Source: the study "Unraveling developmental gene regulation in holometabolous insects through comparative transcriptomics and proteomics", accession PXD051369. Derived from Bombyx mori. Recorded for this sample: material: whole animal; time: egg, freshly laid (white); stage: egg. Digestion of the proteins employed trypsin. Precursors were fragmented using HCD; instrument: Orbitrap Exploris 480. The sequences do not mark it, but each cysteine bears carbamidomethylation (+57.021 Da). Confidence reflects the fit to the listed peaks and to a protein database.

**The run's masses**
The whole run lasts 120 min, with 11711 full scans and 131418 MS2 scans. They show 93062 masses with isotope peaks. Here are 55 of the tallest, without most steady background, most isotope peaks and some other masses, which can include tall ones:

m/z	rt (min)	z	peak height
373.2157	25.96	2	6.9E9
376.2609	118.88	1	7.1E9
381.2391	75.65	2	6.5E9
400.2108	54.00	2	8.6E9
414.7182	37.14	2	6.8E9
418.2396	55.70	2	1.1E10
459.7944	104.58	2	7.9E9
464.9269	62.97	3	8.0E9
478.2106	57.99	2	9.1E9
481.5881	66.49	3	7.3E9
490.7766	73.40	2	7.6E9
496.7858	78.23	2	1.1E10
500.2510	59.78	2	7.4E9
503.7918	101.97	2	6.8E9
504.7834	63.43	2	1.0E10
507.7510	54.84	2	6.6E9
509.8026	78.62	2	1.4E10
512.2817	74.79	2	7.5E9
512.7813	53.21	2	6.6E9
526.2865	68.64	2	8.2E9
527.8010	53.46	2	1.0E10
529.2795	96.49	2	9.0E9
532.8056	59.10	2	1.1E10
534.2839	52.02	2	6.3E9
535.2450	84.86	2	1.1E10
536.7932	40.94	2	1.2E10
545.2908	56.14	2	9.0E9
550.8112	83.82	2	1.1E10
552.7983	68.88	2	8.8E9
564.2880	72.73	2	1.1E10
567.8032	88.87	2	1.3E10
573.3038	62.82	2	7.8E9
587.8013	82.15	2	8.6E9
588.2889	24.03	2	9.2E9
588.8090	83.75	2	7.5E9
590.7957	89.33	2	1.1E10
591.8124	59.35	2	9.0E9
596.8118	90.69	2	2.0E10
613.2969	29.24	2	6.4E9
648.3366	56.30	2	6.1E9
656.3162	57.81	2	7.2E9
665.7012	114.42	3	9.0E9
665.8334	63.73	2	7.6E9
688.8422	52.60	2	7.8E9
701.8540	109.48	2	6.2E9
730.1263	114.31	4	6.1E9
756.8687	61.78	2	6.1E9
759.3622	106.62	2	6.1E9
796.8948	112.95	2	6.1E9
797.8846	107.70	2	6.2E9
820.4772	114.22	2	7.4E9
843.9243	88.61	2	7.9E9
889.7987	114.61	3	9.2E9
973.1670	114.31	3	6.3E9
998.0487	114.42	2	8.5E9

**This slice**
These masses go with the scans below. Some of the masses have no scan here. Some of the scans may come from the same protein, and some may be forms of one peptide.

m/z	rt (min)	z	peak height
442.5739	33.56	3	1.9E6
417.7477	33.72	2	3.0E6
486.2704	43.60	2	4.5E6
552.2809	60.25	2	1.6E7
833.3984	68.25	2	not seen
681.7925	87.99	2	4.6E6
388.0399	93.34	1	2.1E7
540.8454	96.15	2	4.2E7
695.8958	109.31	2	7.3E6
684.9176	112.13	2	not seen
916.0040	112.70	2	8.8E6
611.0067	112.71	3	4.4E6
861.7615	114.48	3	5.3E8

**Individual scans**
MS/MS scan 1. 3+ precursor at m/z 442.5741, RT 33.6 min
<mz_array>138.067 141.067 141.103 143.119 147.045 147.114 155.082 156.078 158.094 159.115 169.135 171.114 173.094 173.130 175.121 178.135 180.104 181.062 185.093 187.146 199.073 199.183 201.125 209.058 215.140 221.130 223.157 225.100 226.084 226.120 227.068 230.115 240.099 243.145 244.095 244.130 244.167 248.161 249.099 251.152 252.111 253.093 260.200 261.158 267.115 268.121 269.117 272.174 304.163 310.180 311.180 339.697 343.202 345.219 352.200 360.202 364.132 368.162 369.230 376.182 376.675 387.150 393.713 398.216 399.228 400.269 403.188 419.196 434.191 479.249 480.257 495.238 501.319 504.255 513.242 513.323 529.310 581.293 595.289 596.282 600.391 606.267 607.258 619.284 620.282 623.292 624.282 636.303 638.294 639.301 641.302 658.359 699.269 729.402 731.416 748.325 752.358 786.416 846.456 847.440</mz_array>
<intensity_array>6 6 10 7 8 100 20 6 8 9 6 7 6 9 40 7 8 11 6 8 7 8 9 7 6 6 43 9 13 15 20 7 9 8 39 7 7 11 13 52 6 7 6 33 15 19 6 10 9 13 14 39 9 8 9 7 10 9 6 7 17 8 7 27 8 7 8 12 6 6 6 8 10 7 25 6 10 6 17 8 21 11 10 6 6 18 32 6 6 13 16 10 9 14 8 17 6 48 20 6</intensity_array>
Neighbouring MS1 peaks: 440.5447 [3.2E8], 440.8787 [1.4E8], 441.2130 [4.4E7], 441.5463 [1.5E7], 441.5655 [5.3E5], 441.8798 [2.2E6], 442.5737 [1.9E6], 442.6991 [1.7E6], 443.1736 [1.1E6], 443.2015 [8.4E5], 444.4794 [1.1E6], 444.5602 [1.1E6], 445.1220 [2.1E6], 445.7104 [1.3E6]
Candidates:
1) HLTQDMVRPTK - 0.99
Fragment ions:
  147.11 y(1)
  251.15 b(2)
  223.16 a(2)
  600.39 y(5)
  846.46 y(7)
  595.29 b(5)
  248.16 y(2)
  501.32 y(4)
  352.20 b(3)
  343.20 LTQ internal
  345.22 y(3)
  581.29 b(10)-H2O++
  480.26 b(4)
  479.25 y(8)-NH3++

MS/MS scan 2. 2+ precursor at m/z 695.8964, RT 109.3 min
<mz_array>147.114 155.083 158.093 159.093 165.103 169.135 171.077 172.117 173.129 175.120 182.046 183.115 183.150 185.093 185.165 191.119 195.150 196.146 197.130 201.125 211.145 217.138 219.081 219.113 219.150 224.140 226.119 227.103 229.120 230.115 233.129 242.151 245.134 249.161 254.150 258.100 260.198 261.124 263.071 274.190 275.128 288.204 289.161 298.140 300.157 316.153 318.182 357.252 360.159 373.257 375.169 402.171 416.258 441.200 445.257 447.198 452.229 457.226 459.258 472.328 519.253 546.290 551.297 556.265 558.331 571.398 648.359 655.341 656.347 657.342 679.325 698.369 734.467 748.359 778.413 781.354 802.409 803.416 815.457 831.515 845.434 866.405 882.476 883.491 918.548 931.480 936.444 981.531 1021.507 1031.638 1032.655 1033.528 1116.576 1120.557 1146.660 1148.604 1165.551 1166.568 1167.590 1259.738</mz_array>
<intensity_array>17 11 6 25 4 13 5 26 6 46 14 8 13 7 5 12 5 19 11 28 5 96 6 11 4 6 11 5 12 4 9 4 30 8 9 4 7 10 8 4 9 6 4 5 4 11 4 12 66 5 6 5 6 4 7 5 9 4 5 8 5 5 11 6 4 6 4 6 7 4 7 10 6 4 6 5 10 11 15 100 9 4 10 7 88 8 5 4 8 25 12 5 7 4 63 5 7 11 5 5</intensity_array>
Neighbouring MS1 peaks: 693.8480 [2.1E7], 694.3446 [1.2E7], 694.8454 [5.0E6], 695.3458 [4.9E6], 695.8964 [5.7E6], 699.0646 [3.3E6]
Candidates:
1) MLDISPYVVVVR - 0.99
Fragment ions:
  831.52 y(7)
  217.14 a(2)
  918.55 y(8)
  360.16 b(3)
  1146.66 y(10)
  175.12 y(1)
  245.13 b(2)
  201.13 IS internal
  1031.64 y(9)
  229.12 LD internal
  316.15 DIS internal
  261.12 PY internal
  233.13 PY-CO internal
  472.33 y(4)
  183.12 IS-H2O internal
  185.09 SP internal
  734.47 y(6)
  571.40 y(5)
  158.09 y(1)-NH3
  416.26 y(7)++
  173.13 IS-CO internal
  1259.74 y(11)
  298.14 DIS-H2O internal
  373.26 y(3)
  558.33 PYVVV internal
  274.19 y(2)

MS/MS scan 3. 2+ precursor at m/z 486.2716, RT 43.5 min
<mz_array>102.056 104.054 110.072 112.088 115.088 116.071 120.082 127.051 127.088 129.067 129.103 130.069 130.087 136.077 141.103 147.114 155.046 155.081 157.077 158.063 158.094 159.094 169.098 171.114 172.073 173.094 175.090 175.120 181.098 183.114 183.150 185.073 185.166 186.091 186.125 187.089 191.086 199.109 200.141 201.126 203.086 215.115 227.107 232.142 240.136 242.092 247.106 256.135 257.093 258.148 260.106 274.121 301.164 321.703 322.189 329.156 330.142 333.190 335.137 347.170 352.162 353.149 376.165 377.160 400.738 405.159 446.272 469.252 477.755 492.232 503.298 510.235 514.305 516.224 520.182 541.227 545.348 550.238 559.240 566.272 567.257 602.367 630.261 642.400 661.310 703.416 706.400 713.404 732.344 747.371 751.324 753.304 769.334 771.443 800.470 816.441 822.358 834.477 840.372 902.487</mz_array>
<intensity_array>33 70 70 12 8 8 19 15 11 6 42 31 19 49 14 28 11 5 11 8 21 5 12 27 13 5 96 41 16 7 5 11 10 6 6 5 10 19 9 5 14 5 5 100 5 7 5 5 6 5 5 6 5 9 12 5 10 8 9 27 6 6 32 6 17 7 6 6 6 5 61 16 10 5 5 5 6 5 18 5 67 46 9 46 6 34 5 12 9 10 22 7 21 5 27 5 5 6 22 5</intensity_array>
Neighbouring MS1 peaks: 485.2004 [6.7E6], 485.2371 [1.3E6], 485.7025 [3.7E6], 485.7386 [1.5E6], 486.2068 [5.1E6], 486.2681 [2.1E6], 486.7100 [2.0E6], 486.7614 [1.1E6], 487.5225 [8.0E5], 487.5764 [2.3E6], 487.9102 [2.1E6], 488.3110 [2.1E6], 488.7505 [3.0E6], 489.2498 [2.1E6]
Candidates:
1) GNPTVGLASR - 0.99
Fragment ions:
  503.30 y(5)
  602.37 y(6)
  175.12 y(1)
  703.42 y(7)
  800.47 y(8)
  158.09 y(1)-NH3
  400.74 y(8)++
  172.07 b(2)
  112.09 imm. R-NH3
  155.05 b(2)-NH3
  333.19 y(3)
  352.16 b(4)-H2O
  446.27 y(4)
  477.76 prec-NH3++
  353.15 b(4)-NH3

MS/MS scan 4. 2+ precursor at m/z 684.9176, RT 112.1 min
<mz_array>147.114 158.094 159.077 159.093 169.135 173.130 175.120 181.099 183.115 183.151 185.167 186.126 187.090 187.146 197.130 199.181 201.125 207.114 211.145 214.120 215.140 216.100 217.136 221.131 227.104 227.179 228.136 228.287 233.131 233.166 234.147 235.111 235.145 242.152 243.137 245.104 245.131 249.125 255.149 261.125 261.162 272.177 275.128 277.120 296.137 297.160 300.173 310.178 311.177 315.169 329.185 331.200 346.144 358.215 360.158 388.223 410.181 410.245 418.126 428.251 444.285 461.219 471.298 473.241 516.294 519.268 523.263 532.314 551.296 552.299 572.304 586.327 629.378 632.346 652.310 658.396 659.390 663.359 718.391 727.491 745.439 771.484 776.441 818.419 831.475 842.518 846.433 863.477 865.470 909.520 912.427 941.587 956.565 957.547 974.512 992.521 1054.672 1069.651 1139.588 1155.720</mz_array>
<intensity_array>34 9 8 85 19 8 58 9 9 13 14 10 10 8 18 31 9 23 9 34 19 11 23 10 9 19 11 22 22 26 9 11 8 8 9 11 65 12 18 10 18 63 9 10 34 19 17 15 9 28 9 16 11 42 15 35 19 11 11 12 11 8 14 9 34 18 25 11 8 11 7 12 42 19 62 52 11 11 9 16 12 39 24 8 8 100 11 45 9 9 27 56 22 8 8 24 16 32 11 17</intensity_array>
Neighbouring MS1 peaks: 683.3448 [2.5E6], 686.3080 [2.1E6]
Candidates:
1) VNTLVALGAEIIR - 0.99
Fragment ions:
  842.52 y(8)
  175.12 y(1)
  941.59 y(9)
  658.40 y(6)
  771.48 y(7)
  214.12 b(2)
  315.17 b(3)
  297.16 b(3)-H2O
  1155.72 y(11)
  1054.67 y(10)
  471.30 y(9)++
  428.25 b(4)
  410.25 b(4)-H2O
  186.13 a(2)
  311.18 NTL-H2O internal
  158.09 y(1)-NH3
  329.19 NTL internal
  242.15 ALG internal

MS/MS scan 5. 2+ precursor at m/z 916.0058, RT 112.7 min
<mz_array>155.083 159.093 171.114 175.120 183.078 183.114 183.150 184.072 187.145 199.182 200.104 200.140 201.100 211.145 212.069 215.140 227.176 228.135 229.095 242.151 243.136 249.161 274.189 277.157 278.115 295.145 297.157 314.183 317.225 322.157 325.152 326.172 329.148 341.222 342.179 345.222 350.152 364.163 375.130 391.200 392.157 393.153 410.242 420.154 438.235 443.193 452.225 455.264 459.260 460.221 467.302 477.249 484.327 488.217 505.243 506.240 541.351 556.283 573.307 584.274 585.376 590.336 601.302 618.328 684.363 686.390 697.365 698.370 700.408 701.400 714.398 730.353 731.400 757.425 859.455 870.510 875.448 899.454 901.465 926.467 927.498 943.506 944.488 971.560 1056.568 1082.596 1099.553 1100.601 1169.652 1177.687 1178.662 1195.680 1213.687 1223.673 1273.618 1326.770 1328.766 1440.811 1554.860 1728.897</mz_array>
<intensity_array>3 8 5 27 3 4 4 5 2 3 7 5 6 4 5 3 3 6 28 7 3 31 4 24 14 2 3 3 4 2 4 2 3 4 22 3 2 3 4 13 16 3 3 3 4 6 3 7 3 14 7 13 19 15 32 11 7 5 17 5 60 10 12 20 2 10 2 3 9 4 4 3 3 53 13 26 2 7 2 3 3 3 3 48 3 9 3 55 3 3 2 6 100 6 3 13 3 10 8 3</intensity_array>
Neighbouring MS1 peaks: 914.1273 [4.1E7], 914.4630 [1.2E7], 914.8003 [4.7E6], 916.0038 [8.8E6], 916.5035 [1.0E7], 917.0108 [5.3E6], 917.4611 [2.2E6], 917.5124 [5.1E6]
Candidates:
1) IYNNILETIGDTPLVR - 0.99
Fragment ions:
  1213.69 y(11)
  585.38 y(5)
  1100.60 y(10)
  757.43 y(7)
  971.56 y(9)
  505.24 b(4)
  249.16 a(2)
  229.10 NN internal
  175.12 y(1)
  870.51 y(8)
  277.16 b(2)
  342.18 NNI internal
  618.33 b(5)
  484.33 y(4)
  392.16 YNN internal
  488.22 b(4)-NH3
  278.12 YN internal
  1326.77 y(12)
  477.25 a(4)
  391.20 b(3)
  601.30 b(5)-NH3
  590.34 a(5)
  1440.81 y(13)
  1082.60 y(10)-H2O
  700.41 y(6)
  1554.86 y(14)
  455.26 NNIL internal
  467.30 y(4)-NH3
  1195.68 y(11)-H2O
  201.10 NN-CO internal
  228.14 NI internal
  171.11 IG internal
  200.14 NI-CO internal
  211.15 PL internal
  274.19 y(2)
  341.22 NIL internal
  183.15 PL-CO internal
  215.14 TI internal
  227.18 IL internal
  243.14 LE internal
  199.18 IL-CO internal
  187.15 TI-CO internal

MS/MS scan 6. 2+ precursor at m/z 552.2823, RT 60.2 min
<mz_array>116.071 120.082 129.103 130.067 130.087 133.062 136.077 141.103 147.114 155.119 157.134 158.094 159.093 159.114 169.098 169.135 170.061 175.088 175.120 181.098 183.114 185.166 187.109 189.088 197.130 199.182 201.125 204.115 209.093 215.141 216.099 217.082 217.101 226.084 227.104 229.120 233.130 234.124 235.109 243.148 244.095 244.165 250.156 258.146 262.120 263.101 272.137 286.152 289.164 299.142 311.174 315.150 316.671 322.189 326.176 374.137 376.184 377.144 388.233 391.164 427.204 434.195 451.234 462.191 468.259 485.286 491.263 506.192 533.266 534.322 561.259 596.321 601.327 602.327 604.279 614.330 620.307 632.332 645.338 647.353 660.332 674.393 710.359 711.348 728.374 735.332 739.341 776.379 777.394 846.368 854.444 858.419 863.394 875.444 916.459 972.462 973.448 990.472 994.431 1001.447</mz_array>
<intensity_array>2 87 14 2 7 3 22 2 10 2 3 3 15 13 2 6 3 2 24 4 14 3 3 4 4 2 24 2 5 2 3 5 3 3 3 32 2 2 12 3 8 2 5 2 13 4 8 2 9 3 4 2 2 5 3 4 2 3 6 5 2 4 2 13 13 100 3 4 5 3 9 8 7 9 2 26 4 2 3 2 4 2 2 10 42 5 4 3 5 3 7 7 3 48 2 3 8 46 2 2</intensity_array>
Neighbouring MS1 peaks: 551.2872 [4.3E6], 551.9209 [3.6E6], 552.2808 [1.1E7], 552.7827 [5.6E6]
Candidates:
1) IDFNEPVNR - 0.99
Fragment ions:
  485.29 y(4)
  120.08 imm. F
  875.44 y(7)
  990.47 y(8)
  728.37 y(6)
  229.12 b(2)
  614.33 y(5)
  175.12 y(1)
  201.13 a(2)
  468.26 y(4)-NH3
  262.12 FN internal
  711.35 y(6)-NH3
  289.16 y(2)
  272.14 y(2)-NH3
  973.45 y(8)-NH3
  244.10 NE internal
  596.32 y(5)-H2O
  858.42 y(7)-NH3
  169.14 PV-CO internal
  388.23 y(3)
  391.16 FNE internal
  209.09 EP-H2O internal
  197.13 PV internal
  311.17 PVN internal
  506.19 DFNE internal
  226.08 NE-H2O internal
  158.09 y(1)-NH3
  216.10 NE-CO internal
  227.10 EP internal
  243.15 y(4)++
  326.18 EPV internal
  972.46 y(8)-H2O
  234.12 FN-CO internal
  710.36 y(6)-H2O

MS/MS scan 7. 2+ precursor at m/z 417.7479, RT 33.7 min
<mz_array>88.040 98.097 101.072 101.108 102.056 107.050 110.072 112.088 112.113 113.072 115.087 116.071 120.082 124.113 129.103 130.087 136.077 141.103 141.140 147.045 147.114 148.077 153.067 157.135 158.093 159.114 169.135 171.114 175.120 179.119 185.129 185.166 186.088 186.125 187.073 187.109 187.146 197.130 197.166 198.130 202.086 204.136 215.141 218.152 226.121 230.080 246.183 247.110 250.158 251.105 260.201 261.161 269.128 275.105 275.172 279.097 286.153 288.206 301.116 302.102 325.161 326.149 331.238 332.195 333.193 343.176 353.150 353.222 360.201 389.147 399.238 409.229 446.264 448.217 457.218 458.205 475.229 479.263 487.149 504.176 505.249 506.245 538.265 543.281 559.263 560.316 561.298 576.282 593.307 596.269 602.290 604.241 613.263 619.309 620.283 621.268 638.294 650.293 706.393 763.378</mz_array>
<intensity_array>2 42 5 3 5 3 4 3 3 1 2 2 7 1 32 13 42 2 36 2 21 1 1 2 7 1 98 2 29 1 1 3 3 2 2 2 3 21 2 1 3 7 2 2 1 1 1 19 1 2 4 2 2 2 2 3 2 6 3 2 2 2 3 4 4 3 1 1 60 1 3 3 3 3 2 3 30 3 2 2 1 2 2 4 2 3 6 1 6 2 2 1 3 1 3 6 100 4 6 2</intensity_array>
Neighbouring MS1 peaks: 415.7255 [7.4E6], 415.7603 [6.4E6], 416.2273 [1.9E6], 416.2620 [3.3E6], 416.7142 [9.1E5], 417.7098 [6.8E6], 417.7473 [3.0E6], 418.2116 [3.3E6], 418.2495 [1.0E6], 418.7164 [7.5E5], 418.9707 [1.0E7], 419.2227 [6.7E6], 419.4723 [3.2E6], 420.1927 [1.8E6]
Candidates:
1) KLNFGAGK - 0.90
Fragment ions:
  129.10 y(1)-H2O
  147.11 y(1)
  130.09 y(1)-NH3
  204.14 y(2)
  120.08 imm. F
  706.39 y(7)
  593.31 y(6)
  332.20 y(4)
  479.26 y(5)
  560.32 b(5)
  409.23 prec-NH3++
  101.11 a(1)
  186.13 y(2)-H2O
  275.17 y(3)
  187.11 y(2)-NH3
  576.28 y(6)-NH3

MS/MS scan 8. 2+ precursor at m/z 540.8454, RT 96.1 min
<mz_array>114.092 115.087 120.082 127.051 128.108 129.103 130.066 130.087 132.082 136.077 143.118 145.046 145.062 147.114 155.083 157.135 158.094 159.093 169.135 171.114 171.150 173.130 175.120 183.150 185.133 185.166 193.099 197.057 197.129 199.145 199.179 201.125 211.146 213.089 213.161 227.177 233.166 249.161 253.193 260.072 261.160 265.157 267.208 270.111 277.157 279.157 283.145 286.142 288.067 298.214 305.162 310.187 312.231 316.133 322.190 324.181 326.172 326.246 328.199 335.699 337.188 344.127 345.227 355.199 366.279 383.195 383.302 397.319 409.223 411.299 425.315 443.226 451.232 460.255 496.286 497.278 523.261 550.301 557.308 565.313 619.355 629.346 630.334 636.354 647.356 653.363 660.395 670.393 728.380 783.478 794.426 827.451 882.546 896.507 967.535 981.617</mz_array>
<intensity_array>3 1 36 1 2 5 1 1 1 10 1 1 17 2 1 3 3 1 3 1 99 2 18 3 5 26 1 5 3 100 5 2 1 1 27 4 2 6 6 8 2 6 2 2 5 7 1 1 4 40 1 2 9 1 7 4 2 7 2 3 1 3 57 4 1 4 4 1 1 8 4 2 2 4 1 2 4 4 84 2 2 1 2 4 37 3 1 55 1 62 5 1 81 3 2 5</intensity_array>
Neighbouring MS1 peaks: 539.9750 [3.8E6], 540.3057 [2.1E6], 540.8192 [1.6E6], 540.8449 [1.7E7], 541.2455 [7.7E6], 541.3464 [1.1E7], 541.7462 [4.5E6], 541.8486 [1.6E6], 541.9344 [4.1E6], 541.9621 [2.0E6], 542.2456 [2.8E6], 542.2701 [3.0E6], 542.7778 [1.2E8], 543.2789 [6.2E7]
Candidates:
1) VVVILPDGIR - 0.99
Fragment ions:
  199.15 b(2)
  171.15 a(2)
  557.31 y(5)
  882.55 y(8)
  783.48 y(7)
  345.23 y(3)
  670.39 y(6)
  298.21 b(3)
  213.16 VI internal
  185.17 VI-CO internal
  175.12 y(1)
  312.23 VVI internal
  411.30 b(4)
  279.16 y(5)++
  326.25 VIL internal
  981.62 y(9)
  383.20 LPDG internal
  227.18 IL internal
  383.30 a(4)
  460.26 y(4)
  425.32 VVIL internal
  653.36 y(6)-NH3
  158.09 y(1)-NH3
  335.70 y(6)++
  183.15 LP-CO internal
  270.11 PDG internal
  443.23 y(4)-NH3
  326.17 LPD internal
  328.20 y(3)-NH3
  211.15 LP internal
  171.11 GI internal
  213.09 PD internal
  143.12 GI-CO internal
  286.14 DGI internal

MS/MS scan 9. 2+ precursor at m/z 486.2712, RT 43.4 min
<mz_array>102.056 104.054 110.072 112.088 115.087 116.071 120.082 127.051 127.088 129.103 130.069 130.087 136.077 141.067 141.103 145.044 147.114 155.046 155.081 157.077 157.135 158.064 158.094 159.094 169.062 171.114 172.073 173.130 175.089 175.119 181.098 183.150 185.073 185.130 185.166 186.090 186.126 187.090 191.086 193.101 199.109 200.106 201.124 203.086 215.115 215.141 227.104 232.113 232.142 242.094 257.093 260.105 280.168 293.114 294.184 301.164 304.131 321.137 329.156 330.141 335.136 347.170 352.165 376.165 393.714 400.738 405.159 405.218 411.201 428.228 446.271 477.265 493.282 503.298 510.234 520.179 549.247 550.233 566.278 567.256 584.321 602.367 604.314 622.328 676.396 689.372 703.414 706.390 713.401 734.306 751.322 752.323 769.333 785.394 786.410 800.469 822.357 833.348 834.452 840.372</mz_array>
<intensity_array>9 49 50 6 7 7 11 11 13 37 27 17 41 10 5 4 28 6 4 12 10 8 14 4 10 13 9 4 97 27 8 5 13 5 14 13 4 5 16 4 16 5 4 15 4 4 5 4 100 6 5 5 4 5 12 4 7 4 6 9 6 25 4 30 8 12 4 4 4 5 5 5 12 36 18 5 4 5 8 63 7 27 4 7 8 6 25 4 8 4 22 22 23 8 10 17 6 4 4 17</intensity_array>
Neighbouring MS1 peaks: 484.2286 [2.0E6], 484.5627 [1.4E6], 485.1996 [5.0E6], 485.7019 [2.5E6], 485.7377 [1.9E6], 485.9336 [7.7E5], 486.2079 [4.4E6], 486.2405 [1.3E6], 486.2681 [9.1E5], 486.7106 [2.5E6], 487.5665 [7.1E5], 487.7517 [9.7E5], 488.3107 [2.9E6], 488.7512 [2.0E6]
The same precursor as scan 3 and at about the same time. The peaks in common include scan 3's b(2), y(1), y(4), y(5), y(6), y(7), y(8) and y(8)++.
Candidates:
1) GNPTVGLASR - 0.90
Fragment ions:
  503.30 y(5)
  602.37 y(6)
  175.12 y(1)
  703.41 y(7)
  800.47 y(8)
  158.09 y(1)-NH3
  400.74 y(8)++
  172.07 b(2)
  622.33 b(7)-NH3
  155.05 b(2)-NH3
  112.09 imm. R-NH3
  446.27 y(4)
  477.27 prec-H2O++
  352.17 b(4)-H2O

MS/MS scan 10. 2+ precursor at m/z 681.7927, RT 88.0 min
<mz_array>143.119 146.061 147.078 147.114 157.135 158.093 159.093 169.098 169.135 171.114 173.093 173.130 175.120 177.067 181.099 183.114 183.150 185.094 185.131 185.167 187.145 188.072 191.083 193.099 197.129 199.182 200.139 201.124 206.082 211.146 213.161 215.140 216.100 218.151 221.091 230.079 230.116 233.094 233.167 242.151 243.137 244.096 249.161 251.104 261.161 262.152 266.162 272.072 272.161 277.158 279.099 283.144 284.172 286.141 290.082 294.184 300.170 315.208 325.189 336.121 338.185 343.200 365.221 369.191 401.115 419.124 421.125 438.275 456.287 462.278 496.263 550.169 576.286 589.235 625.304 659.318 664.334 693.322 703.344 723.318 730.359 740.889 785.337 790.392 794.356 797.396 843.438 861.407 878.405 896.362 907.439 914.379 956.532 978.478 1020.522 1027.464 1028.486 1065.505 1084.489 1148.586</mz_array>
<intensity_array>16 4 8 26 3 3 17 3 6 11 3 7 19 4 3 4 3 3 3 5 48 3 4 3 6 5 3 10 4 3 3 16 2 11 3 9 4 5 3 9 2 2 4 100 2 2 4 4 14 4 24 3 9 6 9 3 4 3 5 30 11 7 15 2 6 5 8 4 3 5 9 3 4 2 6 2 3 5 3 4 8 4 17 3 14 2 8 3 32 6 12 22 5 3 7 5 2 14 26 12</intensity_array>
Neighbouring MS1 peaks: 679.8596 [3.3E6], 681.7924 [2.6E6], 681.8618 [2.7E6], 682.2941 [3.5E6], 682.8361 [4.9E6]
Candidates:
1) DYGLECEMFAK - 0.99
Fragment ions:
  251.10 a(2)
  336.12 b(3)
  147.11 y(1)
  1084.49 y(9)
  279.10 b(2)
  914.38 y(7)
  785.34 y(6)
  365.22 y(3)
  218.15 y(2)
  201.12 y(2)-NH3
  496.26 y(4)
  421.13 CEM internal
  625.30 y(5)
  401.12 ECE-H2O internal
  896.36 y(7)-H2O
  1027.46 y(8)
  419.12 ECE internal
  200.14 y(2)-H2O
  550.17 ECEM internal

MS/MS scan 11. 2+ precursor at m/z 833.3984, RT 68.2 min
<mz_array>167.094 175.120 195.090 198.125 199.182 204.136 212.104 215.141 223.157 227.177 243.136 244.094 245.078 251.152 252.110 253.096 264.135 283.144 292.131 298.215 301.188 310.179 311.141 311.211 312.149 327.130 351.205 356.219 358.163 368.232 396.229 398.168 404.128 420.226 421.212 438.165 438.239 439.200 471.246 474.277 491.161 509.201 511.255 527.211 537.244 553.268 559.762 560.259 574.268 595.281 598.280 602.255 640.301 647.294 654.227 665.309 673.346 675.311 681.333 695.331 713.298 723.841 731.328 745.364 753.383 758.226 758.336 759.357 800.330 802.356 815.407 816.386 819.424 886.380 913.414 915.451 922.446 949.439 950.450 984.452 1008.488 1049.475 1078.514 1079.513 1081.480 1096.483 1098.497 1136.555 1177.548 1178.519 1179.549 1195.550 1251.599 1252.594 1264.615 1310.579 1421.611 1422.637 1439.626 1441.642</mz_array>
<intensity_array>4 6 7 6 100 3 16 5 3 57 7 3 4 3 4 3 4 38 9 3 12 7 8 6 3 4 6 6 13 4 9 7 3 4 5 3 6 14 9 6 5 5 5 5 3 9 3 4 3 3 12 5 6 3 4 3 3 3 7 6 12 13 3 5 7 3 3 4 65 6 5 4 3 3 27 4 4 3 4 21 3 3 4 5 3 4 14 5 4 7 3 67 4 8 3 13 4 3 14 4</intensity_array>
Candidates:
1) LLEDPNAISCDQYK - 0.99
Fragment ions:
  199.18 a(2)
  1195.55 y(10)
  800.33 y(6)
  227.18 b(2)
  283.14 PNA internal
  913.41 y(7)
  984.45 y(8)
  212.10 PN internal
  1098.50 y(9)
  1439.63 y(12)
  1310.58 y(11)
  358.16 LED internal
  713.30 y(5)
  598.28 y(10)++
  553.27 y(4)
  471.25 b(4)
  292.13 QY internal
  396.23 PNAI internal
  310.18 y(2)
  398.17 DPNA internal
  243.14 LE internal
  1178.52 y(10)-NH3
  753.38 b(7)
  438.24 y(3)
  356.22 b(3)
  421.21 y(3)-NH3
  215.14 LE-CO internal
  491.16 SCDQ internal
  1421.61 y(12)-H2O
  327.13 DPN internal
  245.08 ED internal
  264.14 QY-CO internal
  1177.55 y(10)-H2O
  420.23 y(3)-H2O
  1081.48 y(9)-NH3
  244.09 DQ internal
  404.13 CDQ internal

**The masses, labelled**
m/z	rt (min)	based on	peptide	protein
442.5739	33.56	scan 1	HLTQDMVRPTK	Cystathionine beta-synthase (A0A8R2R3R1)
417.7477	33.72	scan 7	KLNFGAGK	Cystathionine beta-synthase (A0A8R2R3R1)
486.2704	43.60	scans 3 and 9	GNPTVGLASR	Cystathionine beta-synthase (A0A8R2R3R1)
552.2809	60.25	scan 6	IDFNEPVNR	Cystathionine beta-synthase (A0A8R2R3R1)
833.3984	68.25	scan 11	LLEDPNAISCDQYK	Cystathionine beta-synthase (A0A8R2R3R1)
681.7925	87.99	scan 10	DYGLECEMFAK	Cystathionine beta-synthase (A0A8R2R3R1)
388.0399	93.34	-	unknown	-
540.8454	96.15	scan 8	VVVILPDGIR	Cystathionine beta-synthase (A0A8R2R3R1)
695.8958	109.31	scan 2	MLDISPYVVVVR	Cystathionine beta-synthase (A0A8R2R3R1)
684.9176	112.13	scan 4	VNTLVALGAEIIR	Cystathionine beta-synthase (A0A8R2R3R1)
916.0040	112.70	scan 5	IYNNILETIGDTPLVR	Cystathionine beta-synthase (A0A8R2R3R1)
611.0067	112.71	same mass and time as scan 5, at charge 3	IYNNILETIGDTPLVR	Cystathionine beta-synthase (A0A8R2R3R1)
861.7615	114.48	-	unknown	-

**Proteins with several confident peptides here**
- Scans 1, 2, 3, 4, 5, 6, 7, 8, 9, 10 and 11: 10 peptides of Cystathionine beta-synthase (A0A8R2R3R1). These scans cover residues 12-27, 34-44, 147-160, 293-300, 302-311, 406-414, 428-437, 630-642, 863-873 and 954-965 of its 987 residues.